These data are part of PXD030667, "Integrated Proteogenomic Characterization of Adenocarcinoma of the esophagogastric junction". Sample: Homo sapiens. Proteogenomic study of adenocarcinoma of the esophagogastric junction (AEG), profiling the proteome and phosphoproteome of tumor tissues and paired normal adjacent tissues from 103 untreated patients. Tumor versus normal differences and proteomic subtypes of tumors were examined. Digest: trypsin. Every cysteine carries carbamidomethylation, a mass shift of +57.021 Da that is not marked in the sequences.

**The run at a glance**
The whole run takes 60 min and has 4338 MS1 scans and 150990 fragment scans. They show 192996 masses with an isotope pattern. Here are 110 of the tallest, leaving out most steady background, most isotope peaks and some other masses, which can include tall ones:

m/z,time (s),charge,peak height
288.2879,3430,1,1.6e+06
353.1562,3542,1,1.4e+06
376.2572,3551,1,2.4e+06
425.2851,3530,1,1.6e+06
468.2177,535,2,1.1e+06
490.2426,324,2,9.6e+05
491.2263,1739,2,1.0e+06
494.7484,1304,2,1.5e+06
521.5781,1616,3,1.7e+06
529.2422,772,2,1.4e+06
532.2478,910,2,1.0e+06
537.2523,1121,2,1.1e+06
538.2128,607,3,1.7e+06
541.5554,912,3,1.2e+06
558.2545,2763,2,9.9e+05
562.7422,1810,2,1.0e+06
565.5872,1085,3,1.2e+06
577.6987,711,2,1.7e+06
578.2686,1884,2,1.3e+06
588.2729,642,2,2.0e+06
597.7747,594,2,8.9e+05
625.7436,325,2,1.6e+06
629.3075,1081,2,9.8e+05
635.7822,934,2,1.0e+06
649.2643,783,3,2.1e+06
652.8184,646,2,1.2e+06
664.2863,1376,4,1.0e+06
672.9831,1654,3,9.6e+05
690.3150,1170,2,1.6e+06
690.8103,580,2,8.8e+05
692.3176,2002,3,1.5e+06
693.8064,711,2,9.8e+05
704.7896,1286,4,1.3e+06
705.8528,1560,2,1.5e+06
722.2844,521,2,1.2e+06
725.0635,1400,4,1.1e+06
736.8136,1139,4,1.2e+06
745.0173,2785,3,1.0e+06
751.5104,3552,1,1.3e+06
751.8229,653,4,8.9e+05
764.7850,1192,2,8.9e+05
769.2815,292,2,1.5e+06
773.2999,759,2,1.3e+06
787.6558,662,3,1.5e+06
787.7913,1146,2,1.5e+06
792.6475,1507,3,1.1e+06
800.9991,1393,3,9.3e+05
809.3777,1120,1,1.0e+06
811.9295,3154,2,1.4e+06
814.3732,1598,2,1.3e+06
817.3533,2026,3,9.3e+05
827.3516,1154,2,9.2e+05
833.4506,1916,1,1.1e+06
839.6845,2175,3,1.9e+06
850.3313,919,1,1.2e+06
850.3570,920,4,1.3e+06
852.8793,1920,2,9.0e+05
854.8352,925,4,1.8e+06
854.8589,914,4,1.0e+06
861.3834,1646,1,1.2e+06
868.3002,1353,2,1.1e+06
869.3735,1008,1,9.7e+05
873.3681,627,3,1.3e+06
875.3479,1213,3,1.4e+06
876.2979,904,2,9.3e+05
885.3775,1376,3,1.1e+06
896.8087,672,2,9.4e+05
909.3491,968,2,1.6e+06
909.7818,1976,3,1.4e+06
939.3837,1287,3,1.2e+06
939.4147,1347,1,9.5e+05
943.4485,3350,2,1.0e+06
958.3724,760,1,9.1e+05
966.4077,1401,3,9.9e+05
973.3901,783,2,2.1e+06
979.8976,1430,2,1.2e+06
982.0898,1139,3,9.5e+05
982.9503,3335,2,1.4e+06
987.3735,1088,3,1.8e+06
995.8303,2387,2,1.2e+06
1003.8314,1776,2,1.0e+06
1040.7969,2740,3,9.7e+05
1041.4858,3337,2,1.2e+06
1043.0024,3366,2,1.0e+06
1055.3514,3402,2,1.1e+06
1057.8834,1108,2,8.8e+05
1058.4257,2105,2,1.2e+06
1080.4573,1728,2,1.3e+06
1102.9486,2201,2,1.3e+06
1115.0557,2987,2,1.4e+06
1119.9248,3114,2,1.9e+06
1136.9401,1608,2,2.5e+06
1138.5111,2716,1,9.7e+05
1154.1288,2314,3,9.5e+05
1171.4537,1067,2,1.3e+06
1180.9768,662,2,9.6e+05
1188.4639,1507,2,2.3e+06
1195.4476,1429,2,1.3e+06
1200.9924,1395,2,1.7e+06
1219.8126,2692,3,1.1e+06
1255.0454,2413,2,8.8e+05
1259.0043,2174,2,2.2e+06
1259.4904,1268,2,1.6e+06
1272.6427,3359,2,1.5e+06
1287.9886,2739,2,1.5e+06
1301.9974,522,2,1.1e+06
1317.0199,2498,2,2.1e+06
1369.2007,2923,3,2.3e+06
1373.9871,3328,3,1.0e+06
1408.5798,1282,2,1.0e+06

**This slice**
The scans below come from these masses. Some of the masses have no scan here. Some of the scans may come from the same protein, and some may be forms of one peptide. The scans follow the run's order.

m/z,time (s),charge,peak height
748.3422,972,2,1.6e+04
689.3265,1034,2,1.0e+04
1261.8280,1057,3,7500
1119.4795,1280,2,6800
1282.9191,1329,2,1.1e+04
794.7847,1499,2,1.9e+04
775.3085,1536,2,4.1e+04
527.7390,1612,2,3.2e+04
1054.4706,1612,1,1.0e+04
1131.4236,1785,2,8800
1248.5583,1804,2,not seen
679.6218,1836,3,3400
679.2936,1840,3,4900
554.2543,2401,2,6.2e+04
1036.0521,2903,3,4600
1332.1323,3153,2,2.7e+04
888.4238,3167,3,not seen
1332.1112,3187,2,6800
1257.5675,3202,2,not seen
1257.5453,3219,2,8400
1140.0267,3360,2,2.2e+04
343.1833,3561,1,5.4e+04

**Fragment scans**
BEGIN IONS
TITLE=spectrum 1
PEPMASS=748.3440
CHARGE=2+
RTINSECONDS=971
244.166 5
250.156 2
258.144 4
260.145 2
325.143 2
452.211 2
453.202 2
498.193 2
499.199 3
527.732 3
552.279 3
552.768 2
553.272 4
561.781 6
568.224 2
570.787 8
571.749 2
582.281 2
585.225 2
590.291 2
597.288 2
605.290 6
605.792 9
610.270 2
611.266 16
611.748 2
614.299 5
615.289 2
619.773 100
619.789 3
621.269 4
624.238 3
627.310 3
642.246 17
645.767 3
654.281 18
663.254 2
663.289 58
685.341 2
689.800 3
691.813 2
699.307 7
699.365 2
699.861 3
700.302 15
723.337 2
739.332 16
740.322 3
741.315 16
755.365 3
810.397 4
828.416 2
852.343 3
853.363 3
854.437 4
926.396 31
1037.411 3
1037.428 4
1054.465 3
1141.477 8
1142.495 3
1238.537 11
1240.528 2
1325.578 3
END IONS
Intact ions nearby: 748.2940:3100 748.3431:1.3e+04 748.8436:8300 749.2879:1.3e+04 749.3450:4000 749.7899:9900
Ions assigned: 244.166 is y2 | 498.193 is y4 | 585.225 is y5 | 642.246 is y6 | 741.315 is y7 | 926.396 is y9 | 1054.465 is y10 | 527.732 is y10²⁺ | 1141.477 is y11 | 1238.537 is y12 | 619.773 is y12²⁺ | 1325.578 is y13 | 663.289 is y13²⁺ | 258.144 is b3 | 627.310 is b7 | 755.365 is b8 | 854.437 is b9 | 624.238 is y6-H2O | 852.343 is y8-NH3 | 828.416 is y9-H3PO4 | 1037.428 is y10-NH3 | 570.787 is y12-H3PO4²⁺ | 611.266 is y12-NH3²⁺ | 614.299 is y13-H3PO4²⁺ | 654.281 is y13-H2O²⁺ | 689.800 is y14-H2O²⁺ | 552.279 is b6-H2O | 699.365 is parent-H3PO4²⁺ | 739.332 is parent-H2O²⁺ | 699.861 is parent-H3PO4²⁺ 13C
Peptide call: VASPSQGQVGSSS(+79.97)PK
Certainty: 80%
Next best: VASPSQGQVGSS(+79.97)SPK (prob. 15%)

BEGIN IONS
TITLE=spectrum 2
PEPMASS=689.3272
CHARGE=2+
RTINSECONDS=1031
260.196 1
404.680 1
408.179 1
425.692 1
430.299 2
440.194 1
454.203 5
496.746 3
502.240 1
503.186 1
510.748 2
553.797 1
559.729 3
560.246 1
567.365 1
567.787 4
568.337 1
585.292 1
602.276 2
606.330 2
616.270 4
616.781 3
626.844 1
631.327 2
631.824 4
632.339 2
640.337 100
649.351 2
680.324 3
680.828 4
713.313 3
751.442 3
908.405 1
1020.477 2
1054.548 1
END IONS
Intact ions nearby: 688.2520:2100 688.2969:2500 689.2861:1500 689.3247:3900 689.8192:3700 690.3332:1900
Ions assigned: 260.196 is y2 | 430.299 is y4 | 567.365 is y5 | 751.442 is y7 | 1054.548 is y10 | 503.186 is b9²⁺ | 559.729 is b10²⁺ | 616.270 is b11²⁺ | 713.313 is b7-H3PO4 | 425.692 is b8-H3PO4²⁺ | 454.203 is b9-H3PO4²⁺ | 1020.477 is b10-H3PO4 | 510.748 is b10-H3PO4²⁺ | 640.337 is parent-H3PO4²⁺ | 680.324 is parent-H2O²⁺ | 680.828 is parent-H2O²⁺ 13C
Peptide call: S(+79.97)RESSPSHGLLK
Certainty: 95%

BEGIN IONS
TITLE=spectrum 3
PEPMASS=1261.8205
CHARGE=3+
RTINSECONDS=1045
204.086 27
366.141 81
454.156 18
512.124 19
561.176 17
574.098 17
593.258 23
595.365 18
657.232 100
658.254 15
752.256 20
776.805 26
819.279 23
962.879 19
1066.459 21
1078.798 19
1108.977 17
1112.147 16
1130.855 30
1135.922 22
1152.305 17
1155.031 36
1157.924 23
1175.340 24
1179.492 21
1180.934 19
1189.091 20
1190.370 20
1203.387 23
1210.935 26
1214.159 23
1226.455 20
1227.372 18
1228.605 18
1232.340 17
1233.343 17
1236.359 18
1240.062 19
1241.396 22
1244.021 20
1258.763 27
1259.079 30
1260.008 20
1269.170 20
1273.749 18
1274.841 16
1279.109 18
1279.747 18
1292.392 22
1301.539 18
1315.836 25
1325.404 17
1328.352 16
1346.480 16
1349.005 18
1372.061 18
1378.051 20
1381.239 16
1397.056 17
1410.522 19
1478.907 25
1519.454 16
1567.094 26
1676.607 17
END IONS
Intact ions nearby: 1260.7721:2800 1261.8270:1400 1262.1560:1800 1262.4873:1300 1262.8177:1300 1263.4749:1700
Ions assigned: no assignments
Peptide call: unknown

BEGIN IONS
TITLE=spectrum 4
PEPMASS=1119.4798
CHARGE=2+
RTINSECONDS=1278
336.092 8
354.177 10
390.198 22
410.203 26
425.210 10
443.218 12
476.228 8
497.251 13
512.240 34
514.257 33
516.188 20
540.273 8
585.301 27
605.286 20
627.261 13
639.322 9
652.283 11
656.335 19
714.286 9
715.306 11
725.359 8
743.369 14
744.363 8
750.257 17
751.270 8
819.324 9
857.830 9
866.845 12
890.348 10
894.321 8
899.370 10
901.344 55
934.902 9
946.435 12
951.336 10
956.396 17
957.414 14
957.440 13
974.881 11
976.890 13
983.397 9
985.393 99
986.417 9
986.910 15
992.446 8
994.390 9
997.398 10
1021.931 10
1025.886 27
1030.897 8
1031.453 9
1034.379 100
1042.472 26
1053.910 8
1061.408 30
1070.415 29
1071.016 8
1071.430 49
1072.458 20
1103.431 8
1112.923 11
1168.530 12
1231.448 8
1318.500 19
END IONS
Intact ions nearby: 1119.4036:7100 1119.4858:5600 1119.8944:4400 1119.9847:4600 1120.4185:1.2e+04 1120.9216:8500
Ions assigned: no assignments
Peptide call: no confident match

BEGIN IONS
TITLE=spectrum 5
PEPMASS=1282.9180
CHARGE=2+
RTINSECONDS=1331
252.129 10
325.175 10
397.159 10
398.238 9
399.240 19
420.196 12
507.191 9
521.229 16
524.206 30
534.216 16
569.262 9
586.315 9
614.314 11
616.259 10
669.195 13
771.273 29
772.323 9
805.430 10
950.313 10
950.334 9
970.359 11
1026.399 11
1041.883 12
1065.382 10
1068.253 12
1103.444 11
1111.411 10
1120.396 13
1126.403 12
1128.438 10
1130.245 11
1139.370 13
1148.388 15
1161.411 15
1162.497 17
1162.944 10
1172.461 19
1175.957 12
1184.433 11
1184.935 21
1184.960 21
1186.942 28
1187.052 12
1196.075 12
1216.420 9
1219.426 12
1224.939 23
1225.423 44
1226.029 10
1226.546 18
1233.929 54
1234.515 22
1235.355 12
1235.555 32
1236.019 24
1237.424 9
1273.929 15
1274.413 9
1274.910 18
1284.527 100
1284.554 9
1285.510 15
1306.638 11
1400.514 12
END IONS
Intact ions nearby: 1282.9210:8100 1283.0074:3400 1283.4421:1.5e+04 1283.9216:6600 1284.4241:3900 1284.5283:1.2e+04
Ions assigned: 534.216 is y4 | 950.334 is y8 | 1139.370 is y20²⁺ | 1225.423 is y22²⁺ | 524.206 is b5 | 771.273 is b7 | 1026.399 is b10 | 1216.420 is y22-H2O²⁺ | 1233.929 is parent-H3PO4²⁺ | 1273.929 is parent-H2O²⁺ | 1274.413 is parent-NH3²⁺ | 1274.910 is parent-NH3²⁺ 13C
Peptide call: DGDHVCSPTGPASS(+79.97)S(+79.97)GEDDDEDR
Certainty: 40%
Next best: DGDHVCSPTGPAS(+79.97)S(+79.97)SGEDDDEDR (prob. 25%); DGDHVCSPTGPAS(+79.97)SS(+79.97)GEDDDEDR (prob. 25%)

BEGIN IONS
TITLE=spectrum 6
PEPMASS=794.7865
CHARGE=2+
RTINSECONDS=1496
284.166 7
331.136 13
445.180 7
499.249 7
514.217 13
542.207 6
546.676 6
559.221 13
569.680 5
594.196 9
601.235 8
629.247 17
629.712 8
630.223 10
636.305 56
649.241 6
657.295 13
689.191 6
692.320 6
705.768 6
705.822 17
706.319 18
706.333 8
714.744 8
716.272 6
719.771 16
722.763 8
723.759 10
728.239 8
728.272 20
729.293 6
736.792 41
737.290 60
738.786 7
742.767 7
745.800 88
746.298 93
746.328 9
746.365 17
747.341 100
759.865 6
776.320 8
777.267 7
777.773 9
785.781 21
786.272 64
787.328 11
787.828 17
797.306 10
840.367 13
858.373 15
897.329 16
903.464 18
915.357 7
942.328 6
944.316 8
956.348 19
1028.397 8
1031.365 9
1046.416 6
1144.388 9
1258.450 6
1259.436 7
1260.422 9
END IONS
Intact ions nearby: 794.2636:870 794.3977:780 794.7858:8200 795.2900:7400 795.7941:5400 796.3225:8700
Ions assigned: 284.166 is y2 | 514.217 is y4 | 629.247 is y5 | 776.320 is y6 | 1144.388 is y9 | 1258.450 is y10 | 629.712 is y10²⁺ | 722.763 is y11²⁺ | 331.136 is b3 | 445.180 is b4 | 559.221 is b5 | 1046.416 is y9-H3PO4 | 742.767 is y12-NH3²⁺ | 542.207 is b5-NH3 | 942.328 is b8-H2O | 745.800 is parent-H3PO4²⁺ | 785.781 is parent-H2O²⁺ | 786.272 is parent-NH3²⁺ | 746.298 is parent-H3PO4²⁺ 13C
Peptide call: SGWNNSS(+79.97)FDDDHK
Certainty: 60%
Next best: SGWNNS(+79.97)SFDDDHK (prob. 25%)

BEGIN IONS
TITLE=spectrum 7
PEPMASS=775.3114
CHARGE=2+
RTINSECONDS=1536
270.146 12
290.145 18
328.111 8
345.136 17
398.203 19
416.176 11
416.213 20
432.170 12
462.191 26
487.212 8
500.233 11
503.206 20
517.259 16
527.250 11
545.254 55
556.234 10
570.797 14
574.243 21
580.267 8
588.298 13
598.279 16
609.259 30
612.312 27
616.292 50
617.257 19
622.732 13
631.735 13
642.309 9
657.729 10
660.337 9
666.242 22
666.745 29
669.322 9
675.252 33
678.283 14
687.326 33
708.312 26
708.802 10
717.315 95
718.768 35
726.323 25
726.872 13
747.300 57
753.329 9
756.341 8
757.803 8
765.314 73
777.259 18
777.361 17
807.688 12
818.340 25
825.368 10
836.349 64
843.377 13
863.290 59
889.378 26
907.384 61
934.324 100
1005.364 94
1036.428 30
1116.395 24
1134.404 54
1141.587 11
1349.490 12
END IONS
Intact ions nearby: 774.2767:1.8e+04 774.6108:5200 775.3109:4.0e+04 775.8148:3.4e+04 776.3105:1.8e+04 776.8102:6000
Ions assigned: 290.145 is y2 | 462.191 is y4 | 609.259 is y5 | 863.290 is y7 | 934.324 is y8 | 1005.364 is y9 | 1134.404 is y10 | 631.735 is y11²⁺ | 1349.490 is y12 | 675.252 is y12²⁺ | 718.768 is y13²⁺ | 416.213 is b4 | 545.254 is b5 | 616.292 is b6 | 687.326 is b7 | 678.283 is y6-H3PO4 | 765.314 is y7-H3PO4 | 836.349 is y8-H3PO4 | 907.384 is y9-H3PO4 | 1036.428 is y10-H3PO4 | 1116.395 is y10-H2O | 622.732 is y11-H2O²⁺ | 666.242 is y12-H2O²⁺ | 270.146 is b3-H2O | 398.203 is b4-H2O | 598.279 is b6-H2O | 669.322 is b7-H2O | 843.377 is b9-H3PO4 | 517.259 is a5 | 588.298 is a6 | 726.323 is parent-H3PO4²⁺ | 345.136 is SQE internal | 416.176 is SQEA internal | 432.170 is SSQE internal | 666.745 is y12-H2O²⁺ 13C
Peptide call: LSSQEAASS(+79.97)FGDDR
Certainty: 98%

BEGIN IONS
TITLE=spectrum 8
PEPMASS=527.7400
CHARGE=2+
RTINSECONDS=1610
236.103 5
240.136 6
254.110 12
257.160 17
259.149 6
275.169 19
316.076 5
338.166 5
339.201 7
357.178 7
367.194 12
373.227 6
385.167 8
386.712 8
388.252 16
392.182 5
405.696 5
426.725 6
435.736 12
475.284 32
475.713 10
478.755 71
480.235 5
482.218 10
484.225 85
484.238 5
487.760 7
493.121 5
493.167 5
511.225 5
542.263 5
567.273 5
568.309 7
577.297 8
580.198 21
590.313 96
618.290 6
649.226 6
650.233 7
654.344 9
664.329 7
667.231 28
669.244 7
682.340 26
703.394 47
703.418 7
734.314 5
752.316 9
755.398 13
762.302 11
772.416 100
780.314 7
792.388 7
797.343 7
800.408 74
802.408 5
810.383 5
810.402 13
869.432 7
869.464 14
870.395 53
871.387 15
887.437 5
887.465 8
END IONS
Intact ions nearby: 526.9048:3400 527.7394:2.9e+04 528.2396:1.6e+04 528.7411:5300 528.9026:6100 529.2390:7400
Ions assigned: 275.169 is y2 | 388.252 is y3 | 475.284 is y4 | 590.313 is y5 | 703.394 is y6 | 870.395 is y7 | 484.225 is y8²⁺ | 580.198 is b5 | 667.231 is b6 | 780.314 is b7 | 257.160 is y2-H2O | 772.416 is y7-H3PO4 | 386.712 is y7-H3PO4²⁺ | 869.464 is y8-H3PO4 | 475.713 is y8-NH3²⁺ | 254.110 is b3-H3PO4 | 367.194 is b4-H3PO4 | 482.218 is b5-H3PO4 | 649.226 is b6-H2O | 682.340 is b7-H3PO4 | 762.302 is b7-H2O | 810.402 is b8-H3PO4 | 752.316 is a7 | 478.755 is parent-H3PO4²⁺ | 493.167 is PS(+79.97)ID internal
Peptide call: SPS(+79.97)IDSIQK
Certainty: 99%

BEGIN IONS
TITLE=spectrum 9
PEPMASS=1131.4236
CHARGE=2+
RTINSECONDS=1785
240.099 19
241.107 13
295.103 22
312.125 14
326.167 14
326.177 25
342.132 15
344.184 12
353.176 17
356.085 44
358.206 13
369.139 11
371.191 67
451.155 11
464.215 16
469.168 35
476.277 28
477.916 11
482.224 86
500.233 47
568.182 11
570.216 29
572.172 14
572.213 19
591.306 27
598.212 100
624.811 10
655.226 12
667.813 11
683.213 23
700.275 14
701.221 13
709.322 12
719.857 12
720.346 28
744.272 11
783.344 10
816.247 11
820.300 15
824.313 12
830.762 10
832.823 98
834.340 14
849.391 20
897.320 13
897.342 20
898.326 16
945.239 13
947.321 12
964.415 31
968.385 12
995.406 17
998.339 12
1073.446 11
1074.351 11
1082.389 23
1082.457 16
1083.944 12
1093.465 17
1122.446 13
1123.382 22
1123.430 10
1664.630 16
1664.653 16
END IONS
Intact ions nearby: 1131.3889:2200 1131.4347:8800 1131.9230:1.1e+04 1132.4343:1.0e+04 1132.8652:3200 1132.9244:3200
Ions assigned: 476.277 is y4 | 591.306 is y5 | 720.346 is y6 | 849.391 is y7 | 964.415 is y8 | 1093.465 is y9 | 1664.630 is y14 | 832.823 is y14²⁺ | 897.342 is y15²⁺ | 356.085 is b3 | 469.168 is b4 | 598.212 is b5 | 824.313 is b7 | 358.206 is y3-NH3 | 995.406 is y17-H2O²⁺ | 371.191 is b4-H3PO4 | 451.155 is b4-H2O | 500.233 is b5-H3PO4 | 570.216 is a5 | 701.221 is PEDDDE internal
Peptide call: S(+79.97)STLEPEDDDEDEEDTVTR
Certainty: 35%
Next best: SS(+79.97)TLEPEDDDEDEEDTVTR (prob. 35%); SST(+79.97)LEPEDDDEDEEDTVTR (prob. 25%)

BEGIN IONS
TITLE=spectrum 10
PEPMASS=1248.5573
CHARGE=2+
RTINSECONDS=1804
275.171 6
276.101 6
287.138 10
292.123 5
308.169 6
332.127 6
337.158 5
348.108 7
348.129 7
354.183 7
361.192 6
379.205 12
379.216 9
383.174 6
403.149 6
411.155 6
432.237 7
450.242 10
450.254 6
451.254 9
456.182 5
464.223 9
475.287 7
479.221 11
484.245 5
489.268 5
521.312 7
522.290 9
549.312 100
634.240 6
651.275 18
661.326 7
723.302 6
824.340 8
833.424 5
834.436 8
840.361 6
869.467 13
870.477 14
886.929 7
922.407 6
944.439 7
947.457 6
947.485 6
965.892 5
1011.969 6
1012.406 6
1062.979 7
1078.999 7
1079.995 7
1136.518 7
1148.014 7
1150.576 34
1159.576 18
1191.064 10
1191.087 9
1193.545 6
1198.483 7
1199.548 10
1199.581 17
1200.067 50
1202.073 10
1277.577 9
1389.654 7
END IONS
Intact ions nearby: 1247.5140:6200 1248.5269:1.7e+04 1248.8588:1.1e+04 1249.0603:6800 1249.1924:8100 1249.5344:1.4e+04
Ions assigned: 275.171 is y2 | 475.287 is y4 | 379.205 is b3 | 450.242 is b4 | 549.312 is b5 | 947.457 is b9 | 869.467 is y8-H3PO4 | 824.340 is y14-NH3²⁺ | 965.892 is y17-NH3²⁺ | 1078.999 is y20-H3PO4²⁺ | 361.192 is b3-H2O | 432.237 is b4-H2O | 1199.581 is parent-H3PO4²⁺ | 308.169 is HAV internal | 870.477 is y8-H3PO4 13C
Peptide call: LQHAVPADDGTTRS(+79.97)PS(+79.97)IDSIQK
Certainty: 50%
Next best: LQHAVPADDGTT(+79.97)RS(+79.97)PSIDSIQK (prob. 10%); LQHAVPADDGT(+79.97)TRS(+79.97)PSIDSIQK (prob. 10%); LQHAVPADDGTT(+79.97)RSPS(+79.97)IDSIQK (prob. 5%)

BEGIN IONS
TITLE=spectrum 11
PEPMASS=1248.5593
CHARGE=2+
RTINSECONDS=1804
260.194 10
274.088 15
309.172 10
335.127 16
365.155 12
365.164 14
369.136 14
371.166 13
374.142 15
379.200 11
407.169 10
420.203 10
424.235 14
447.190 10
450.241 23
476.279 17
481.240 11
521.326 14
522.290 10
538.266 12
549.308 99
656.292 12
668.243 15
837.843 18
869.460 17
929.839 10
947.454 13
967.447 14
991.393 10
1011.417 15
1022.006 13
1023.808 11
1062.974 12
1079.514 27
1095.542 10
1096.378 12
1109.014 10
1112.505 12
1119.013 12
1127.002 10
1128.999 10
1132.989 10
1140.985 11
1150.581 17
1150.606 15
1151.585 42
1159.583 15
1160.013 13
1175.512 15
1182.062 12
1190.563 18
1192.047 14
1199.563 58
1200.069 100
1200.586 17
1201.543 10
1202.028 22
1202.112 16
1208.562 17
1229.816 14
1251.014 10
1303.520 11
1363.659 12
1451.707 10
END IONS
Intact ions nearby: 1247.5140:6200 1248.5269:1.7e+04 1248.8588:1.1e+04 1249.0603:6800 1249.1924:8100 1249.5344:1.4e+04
Ions assigned: 967.447 is y8 | 450.241 is b4 | 549.308 is b5 | 947.454 is b9 | 1011.417 is b18²⁺ | 1175.512 is b21²⁺ | 869.460 is y8-H3PO4 | 1451.707 is y13-H3PO4 | 1199.563 is parent-H3PO4²⁺ | 1200.069 is parent-H3PO4²⁺ 13C
Peptide call: LQHAVPADDGTTRS(+79.97)PS(+79.97)IDSIQK
Certainty: 45%
Next best: LQHAVPADDGTTRS(+79.97)PSIDS(+79.97)IQK (prob. 20%); LQHAVPADDGTT(+79.97)RS(+79.97)PSIDSIQK (prob. 5%)

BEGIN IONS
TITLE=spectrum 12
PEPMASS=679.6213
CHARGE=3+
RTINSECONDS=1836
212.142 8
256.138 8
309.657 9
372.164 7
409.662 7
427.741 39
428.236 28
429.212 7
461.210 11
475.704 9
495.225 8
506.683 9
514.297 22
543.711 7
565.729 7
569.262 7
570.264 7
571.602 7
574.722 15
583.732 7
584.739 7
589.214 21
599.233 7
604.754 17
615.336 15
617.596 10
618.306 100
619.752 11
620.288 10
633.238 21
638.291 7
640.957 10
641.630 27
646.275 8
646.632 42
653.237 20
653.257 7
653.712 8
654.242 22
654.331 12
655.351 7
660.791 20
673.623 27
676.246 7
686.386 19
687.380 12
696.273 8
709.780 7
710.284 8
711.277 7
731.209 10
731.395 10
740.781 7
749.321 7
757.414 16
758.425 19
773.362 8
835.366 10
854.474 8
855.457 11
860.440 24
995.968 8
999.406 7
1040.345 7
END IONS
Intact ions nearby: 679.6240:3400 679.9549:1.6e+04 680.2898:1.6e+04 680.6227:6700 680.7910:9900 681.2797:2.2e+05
Ions assigned: 618.306 is y6 | 309.657 is y6²⁺ | 731.395 is y7 | 860.440 is y8 | 372.164 is b3 | 653.237 is b10²⁺ | 709.780 is b11²⁺ | 660.791 is b11-H3PO4²⁺ | 646.632 is parent-H3PO4³⁺ | 673.623 is parent-NH3³⁺ | 710.284 is b11²⁺ 13C
Peptide call: SFHHEES(+79.97)LEELPETSGK via the M+1 peak
Certainty: 55%
Next best: S(+79.97)FHHEESLEELPETSGK via the M+1 peak (prob. 10%)

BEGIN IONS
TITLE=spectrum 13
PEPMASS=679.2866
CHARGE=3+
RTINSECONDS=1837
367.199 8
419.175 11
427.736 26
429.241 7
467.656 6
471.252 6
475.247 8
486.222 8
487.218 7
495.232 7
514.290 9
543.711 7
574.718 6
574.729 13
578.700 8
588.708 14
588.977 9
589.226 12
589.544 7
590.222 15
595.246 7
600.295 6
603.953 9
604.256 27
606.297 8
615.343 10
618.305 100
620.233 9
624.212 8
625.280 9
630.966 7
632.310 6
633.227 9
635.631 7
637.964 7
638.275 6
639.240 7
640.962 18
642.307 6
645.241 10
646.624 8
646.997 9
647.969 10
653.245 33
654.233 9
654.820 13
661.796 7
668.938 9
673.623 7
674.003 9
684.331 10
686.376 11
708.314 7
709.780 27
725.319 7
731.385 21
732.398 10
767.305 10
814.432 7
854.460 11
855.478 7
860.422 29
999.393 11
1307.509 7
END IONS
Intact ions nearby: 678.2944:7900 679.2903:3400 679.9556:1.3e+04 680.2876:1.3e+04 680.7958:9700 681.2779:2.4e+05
Ions assigned: 618.305 is y6 | 731.385 is y7 | 860.422 is y8 | 495.232 is y9²⁺ | 638.275 is b5 | 767.305 is b6 | 467.656 is b7²⁺ | 588.708 is b9²⁺ | 653.245 is b10²⁺ | 709.780 is b11²⁺ | 600.295 is y6-H2O | 604.256 is b10-H3PO4²⁺ | 646.624 is parent-H3PO4³⁺ | 673.623 is parent-NH3³⁺
Peptide call: SFHHEES(+79.97)LEELPETSGK
Certainty: 85%

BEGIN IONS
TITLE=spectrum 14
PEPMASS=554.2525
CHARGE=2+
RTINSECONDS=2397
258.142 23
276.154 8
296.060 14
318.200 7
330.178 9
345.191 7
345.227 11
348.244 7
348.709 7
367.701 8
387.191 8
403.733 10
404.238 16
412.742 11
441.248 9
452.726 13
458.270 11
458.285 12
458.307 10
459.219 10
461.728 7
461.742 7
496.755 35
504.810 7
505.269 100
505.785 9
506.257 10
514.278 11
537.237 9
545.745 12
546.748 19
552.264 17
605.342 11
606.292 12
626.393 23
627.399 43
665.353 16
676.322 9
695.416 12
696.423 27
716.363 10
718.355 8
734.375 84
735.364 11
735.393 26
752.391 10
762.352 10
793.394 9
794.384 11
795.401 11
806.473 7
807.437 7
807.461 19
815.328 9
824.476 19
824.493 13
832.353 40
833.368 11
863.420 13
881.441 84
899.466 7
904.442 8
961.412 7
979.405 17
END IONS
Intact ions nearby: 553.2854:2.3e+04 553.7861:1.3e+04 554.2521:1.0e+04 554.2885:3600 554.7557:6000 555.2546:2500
Ions assigned: 276.154 is y2 | 552.264 is y4 | 665.353 is y5 | 979.405 is y7 | 832.353 is b6 | 961.412 is b7 | 258.142 is y2-H2O | 387.191 is y3-H2O | 881.441 is y7-H3PO4 | 345.191 is b3-H3PO4 | 458.270 is b4-H3PO4 | 605.342 is b5-H3PO4 | 734.375 is b6-H3PO4 | 815.328 is b6-NH3 | 367.701 is b6-H3PO4²⁺ | 863.420 is b7-H3PO4 | 505.269 is parent-H3PO4²⁺ | 545.745 is parent-NH3²⁺
Peptide call: KFS(+79.97)IFEEK
Certainty: 99%

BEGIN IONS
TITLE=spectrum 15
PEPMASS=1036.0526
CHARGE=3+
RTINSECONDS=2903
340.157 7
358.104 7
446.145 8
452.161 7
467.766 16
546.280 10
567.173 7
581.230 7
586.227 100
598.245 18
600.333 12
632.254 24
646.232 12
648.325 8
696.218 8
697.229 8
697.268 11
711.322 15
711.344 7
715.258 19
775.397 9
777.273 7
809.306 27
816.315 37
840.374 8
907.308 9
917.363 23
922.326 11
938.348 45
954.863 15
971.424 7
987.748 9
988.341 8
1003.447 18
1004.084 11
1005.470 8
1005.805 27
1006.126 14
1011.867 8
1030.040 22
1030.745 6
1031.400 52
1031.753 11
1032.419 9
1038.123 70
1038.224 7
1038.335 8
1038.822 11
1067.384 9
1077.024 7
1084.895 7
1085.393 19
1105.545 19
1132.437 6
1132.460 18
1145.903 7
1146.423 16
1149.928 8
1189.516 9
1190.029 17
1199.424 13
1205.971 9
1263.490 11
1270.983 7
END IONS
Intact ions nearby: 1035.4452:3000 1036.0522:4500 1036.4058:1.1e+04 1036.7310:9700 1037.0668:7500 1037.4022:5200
Ions assigned: 586.227 is y5 | 715.258 is y6 | 816.315 is y7 | 917.363 is y8 | 1031.400 is y9 | 1132.460 is y10 | 1263.490 is y11 | 632.254 is y11²⁺ | 954.863 is y17²⁺ | 1084.895 is y19²⁺ | 1205.971 is y21²⁺ | 567.173 is b5 | 696.218 is b6 | 809.306 is b7 | 938.348 is b8 | 1067.384 is b9 | 697.268 is y6-H2O | 1011.867 is y18-NH3²⁺ | 340.157 is b4-H3PO4 | 598.245 is b6-H3PO4 | 711.322 is b7-H3PO4 | 840.374 is b8-H3PO4 | 1030.040 is parent-H2O³⁺
Peptide call: GNS(+79.97)VEELEEMDSQDAEMTNTTEPMDHS
Certainty: 99%

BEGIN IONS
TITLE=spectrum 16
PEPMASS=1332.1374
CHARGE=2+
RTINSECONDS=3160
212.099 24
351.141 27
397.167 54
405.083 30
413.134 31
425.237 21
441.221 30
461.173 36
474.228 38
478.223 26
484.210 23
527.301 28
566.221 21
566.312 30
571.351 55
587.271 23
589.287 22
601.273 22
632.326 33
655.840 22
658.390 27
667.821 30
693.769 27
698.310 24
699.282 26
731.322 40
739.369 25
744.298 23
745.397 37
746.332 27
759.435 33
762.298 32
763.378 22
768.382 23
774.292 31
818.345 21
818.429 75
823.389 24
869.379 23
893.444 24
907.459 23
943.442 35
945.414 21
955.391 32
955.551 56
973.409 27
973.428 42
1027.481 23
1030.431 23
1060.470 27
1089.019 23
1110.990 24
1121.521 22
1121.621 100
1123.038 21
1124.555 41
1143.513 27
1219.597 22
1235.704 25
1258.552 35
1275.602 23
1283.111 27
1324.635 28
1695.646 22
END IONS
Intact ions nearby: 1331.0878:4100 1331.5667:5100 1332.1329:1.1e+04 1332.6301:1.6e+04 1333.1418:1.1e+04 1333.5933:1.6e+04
Ions assigned: 571.351 is y5 | 658.390 is y6 | 759.435 is y7 | 955.551 is y9 | 1219.597 is y11 | 601.273 is b6 | 973.409 is b9 | 1030.431 is b10 | 1143.513 is b11 | 1121.621 is y11-H3PO4 | 397.167 is b4-H2O | 955.391 is b9-H2O | 945.414 is a9
Peptide call: EPTSVSENEGISTIPS(+79.97)PVTSPVLSR
Certainty: 90%

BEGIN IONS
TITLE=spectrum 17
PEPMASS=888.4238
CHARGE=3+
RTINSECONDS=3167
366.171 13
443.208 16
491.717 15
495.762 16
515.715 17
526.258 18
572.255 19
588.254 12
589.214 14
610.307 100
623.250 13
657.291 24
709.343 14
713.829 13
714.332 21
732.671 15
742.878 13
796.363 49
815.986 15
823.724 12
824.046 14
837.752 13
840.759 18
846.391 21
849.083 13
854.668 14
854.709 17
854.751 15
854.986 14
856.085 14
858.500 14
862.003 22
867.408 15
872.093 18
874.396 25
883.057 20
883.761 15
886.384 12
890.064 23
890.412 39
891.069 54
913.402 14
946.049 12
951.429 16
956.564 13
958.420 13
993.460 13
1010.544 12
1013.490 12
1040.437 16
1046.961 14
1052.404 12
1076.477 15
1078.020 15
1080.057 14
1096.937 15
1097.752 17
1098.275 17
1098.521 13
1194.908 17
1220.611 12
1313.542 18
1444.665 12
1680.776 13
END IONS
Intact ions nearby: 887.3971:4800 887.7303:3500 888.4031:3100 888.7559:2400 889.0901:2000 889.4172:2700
Ions assigned: 858.500 is y8 | 610.307 is y11²⁺ | 1444.665 is b14
Peptide call: EPTSVSENEGISTIPS(+79.97)PVTSPVLSR
Certainty: 40%
Next best: EPTSVSENEGISTIPSPVTS(+79.97)PVLSR (prob. 15%)

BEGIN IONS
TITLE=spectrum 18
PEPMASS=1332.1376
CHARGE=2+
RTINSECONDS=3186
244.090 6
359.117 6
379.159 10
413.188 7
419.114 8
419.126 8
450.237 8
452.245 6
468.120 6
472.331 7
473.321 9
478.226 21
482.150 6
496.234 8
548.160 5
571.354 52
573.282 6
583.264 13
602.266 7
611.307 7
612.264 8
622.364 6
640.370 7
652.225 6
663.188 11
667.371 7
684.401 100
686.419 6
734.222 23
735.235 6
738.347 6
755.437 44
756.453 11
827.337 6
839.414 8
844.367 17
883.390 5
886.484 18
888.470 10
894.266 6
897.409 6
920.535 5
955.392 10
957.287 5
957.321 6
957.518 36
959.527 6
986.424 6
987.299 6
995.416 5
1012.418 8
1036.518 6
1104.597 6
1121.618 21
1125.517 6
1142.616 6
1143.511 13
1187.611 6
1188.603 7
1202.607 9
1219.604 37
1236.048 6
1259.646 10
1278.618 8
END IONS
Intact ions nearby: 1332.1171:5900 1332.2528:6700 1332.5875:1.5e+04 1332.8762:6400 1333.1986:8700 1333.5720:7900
The same precursor as scan 16 and at about the same time. A modification may sit on another residue here, which would move the fragments between the two sites. The peaks in common include that scan's b11, y5 and y11.
Ions assigned: 571.354 is y5 | 738.347 is y6 | 1219.604 is y11 | 844.367 is b8 | 1143.511 is b11 | 640.370 is y6-H3PO4 | 1121.618 is y11-H3PO4 | 496.234 is b5-H2O | 583.264 is b6-H2O | 827.337 is b8-NH3 | 955.392 is b9-H2O | 1012.418 is b10-H2O | 1125.517 is b11-H2O
Peptide call: EPTSVSENEGISTIPSPVTS(+79.97)PVLSR
Certainty: 90%

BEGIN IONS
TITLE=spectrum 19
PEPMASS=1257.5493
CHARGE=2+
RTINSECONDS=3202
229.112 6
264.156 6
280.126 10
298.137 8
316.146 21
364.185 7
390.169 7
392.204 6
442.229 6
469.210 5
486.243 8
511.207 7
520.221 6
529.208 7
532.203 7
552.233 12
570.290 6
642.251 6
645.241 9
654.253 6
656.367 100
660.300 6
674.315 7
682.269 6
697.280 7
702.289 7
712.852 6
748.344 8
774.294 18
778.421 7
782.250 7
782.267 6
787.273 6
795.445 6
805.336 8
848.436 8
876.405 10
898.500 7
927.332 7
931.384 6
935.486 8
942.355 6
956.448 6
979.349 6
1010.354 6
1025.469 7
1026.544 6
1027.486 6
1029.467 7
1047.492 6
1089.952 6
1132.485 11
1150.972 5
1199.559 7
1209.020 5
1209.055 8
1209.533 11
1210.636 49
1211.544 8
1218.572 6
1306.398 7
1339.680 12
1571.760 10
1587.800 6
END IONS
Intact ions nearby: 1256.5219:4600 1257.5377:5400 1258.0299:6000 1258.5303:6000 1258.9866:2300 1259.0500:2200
Ions assigned: 656.367 is y6 | 898.500 is y8 | 1026.544 is y9 | 1210.636 is y11 | 1339.680 is y12 | 1587.800 is y14 | 316.146 is b3 | 927.332 is b8 | 298.137 is b3-H2O | 1010.354 is b9-H2O
Peptide call: VESVSS(+79.97)EETFEPSQELPAEALR
Certainty: 50%
Next best: VESVS(+79.97)SEETFEPSQELPAEALR (prob. 35%)

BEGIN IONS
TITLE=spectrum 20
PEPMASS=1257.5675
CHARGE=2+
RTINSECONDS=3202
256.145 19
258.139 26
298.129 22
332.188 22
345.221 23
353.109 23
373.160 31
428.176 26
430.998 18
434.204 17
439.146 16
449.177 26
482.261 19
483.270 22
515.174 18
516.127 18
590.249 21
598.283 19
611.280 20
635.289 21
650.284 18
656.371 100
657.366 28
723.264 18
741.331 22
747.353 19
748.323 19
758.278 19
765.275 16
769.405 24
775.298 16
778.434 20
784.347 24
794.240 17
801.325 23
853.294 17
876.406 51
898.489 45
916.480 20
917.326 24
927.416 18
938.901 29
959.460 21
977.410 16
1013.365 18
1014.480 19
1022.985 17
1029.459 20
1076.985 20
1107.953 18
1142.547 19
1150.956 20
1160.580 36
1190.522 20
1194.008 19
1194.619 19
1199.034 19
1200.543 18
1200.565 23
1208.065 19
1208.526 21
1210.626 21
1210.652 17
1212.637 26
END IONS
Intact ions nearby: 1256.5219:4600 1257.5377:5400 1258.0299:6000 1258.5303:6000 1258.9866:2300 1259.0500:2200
Ions assigned: 656.371 is y6 | 898.489 is y8 | 1210.652 is y11 | 1199.034 is y21-H2O²⁺
Peptide call: VESVSSEET(+79.97)FEPSQELPAEALR
Certainty: 20%
Next best: VESVS(+79.97)SEETFEPSQELPAEALR (prob. 15%); VESVSS(+79.97)EETFEPSQELPAEALR (prob. 10%); VES(+79.97)VSSEETFEPSQELPAEALR (prob. 10%)

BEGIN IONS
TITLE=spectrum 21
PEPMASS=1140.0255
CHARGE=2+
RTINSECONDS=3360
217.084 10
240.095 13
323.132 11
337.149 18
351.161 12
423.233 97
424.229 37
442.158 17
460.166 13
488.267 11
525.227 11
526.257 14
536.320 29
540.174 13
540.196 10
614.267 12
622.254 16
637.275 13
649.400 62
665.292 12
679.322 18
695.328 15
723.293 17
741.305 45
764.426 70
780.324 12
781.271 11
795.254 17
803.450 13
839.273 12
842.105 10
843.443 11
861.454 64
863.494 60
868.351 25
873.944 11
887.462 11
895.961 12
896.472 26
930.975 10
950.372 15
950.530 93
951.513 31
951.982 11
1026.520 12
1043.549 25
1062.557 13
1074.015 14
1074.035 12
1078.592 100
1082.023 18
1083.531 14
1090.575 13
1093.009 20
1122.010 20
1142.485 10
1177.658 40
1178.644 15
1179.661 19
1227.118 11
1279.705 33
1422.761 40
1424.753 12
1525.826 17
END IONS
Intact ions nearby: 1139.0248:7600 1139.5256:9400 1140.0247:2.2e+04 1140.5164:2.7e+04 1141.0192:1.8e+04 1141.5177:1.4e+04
Ions assigned: 423.233 is y3 | 536.320 is y4 | 649.400 is y5 | 764.426 is y6 | 863.494 is y7 | 950.530 is y8 | 1078.592 is y9 | 1177.658 is y10 | 1422.761 is y13 | 861.454 is y16²⁺ | 217.084 is b2 | 895.961 is y17-H3PO4²⁺ | 1074.015 is y20-NH3²⁺ | 460.166 is b5-H3PO4 | 839.273 is b8-H2O
Peptide call: DTSSS(+79.97)PTTGSTVQSVDLIFTR
Certainty: 80%
Next best: DTSS(+79.97)SPTTGSTVQSVDLIFTR (prob. 10%); DTS(+79.97)SSPTTGSTVQSVDLIFTR (prob. 5%)

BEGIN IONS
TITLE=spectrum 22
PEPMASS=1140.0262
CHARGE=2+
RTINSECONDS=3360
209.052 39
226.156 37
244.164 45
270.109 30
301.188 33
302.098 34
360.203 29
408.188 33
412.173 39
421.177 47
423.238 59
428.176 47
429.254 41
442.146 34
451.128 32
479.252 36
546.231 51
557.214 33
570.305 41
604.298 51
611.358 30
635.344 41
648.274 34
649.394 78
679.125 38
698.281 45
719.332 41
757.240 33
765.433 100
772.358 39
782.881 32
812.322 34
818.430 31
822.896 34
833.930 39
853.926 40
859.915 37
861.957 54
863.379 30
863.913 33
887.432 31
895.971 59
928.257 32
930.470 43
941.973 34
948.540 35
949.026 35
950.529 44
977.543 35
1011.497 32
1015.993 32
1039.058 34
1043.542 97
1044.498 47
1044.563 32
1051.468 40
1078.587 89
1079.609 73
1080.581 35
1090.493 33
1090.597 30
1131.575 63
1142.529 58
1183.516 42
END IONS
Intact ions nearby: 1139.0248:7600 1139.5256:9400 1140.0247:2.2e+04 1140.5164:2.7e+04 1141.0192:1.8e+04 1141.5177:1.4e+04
Ions assigned: 423.238 is y3 | 649.394 is y5 | 950.529 is y8 | 1078.587 is y9 | 895.971 is y17-H3PO4²⁺ | 557.214 is b6-H3PO4
Peptide call: DTSSS(+79.97)PTTGSTVQSVDLIFTR
Certainty: 40%
Next best: DTSSSPTTGS(+79.97)TVQSVDLIFTR (prob. 15%); DTSSSPTT(+79.97)GSTVQSVDLIFTR (prob. 5%); DTSSSPTTGST(+79.97)VQSVDLIFTR (prob. 5%)

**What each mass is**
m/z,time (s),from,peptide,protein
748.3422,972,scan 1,VASPSQGQVGSSS(+79.97)PK (site uncertain),PKP4
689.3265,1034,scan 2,S(+79.97)RESSPSHGLLK,VCPIP1
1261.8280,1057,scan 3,unlabelled,-
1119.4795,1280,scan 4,unlabelled,-
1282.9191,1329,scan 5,DGDHVCSPTGPASS(+79.97)S(+79.97)GEDDDEDR (site uncertain),DDHD1
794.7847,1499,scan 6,SGWNNSS(+79.97)FDDDHK (site uncertain),PKP4
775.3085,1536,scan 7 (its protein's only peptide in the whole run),LSSQEAASS(+79.97)FGDDR,PCCA (rests on one peptide)
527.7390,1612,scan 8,SPS(+79.97)IDSIQK,PKP4 (or a close relative)
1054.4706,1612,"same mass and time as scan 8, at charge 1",SPS(+79.97)IDSIQK,PKP4 (or a close relative)
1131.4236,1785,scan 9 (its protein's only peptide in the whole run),S(+79.97)STLEPEDDDEDEEDTVTR (site uncertain),EVA1B (rests on one peptide)
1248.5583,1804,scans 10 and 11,LQHAVPADDGTTRS(+79.97)PS(+79.97)IDSIQK (uncertain),"PKP4, if the peptide is right"
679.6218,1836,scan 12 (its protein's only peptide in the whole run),SFHHEES(+79.97)LEELPETSGK via the M+1 peak (uncertain),"BMP2, if the peptide is right (rests on one peptide)"
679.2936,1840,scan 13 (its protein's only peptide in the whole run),SFHHEES(+79.97)LEELPETSGK,BMP2 (rests on one peptide)
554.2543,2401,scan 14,KFS(+79.97)IFEEK,RWDD2B
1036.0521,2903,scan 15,GNS(+79.97)VEELEEMDSQDAEMTNTTEPMDHS,VCPIP1
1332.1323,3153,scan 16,EPTSVSENEGISTIPS(+79.97)PVTSPVLSR,DDHD1
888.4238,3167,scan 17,EPTSVSENEGISTIPS(+79.97)PVTSPVLSR (only a guess),"DDHD1, if the peptide is right"
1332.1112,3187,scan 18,EPTSVSENEGISTIPSPVTS(+79.97)PVLSR,DDHD1
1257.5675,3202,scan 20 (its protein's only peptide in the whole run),VESVSSEET(+79.97)FEPSQELPAEALR (only a guess),"GYG2, if the peptide is right (rests on one peptide)"
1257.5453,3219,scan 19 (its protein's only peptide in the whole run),VESVSS(+79.97)EETFEPSQELPAEALR (site uncertain),GYG2 (rests on one peptide)
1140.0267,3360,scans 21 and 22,DTSSS(+79.97)PTTGSTVQSVDLIFTR (site uncertain),RWDD2B
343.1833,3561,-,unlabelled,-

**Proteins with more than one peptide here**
- Scans 1, 6 and 8: 3 peptides of Plakophilin-4 (PKP4, Q99569). These scans cover residues 325-339, 510-518 and 669-681 of its 1192 residues. 1 of the peptides could also come from a close relative. Scans 10 and 11 may belong here too.
- Scans 2 and 15: 2 peptides of Deubiquitinating protein VCPIP1 (VCPIP1, Q96JH7). These scans cover residues 994-1005 and 1196-1222 of its 1222 residues.
- Scans 5, 16 and 18: 2 peptides of Phospholipase DDHD1 (DDHD1, Q8NEL9). These scans cover residues 211-233 and 708-732 of its 900 residues. Scan 17 may belong here too.
- Scans 14 and 21: 2 peptides of RWD domain-containing protein 2B (RWDD2B, P57060). These scans cover residues 169-189 and 273-280 of its 319 residues. Scan 22 may belong here too.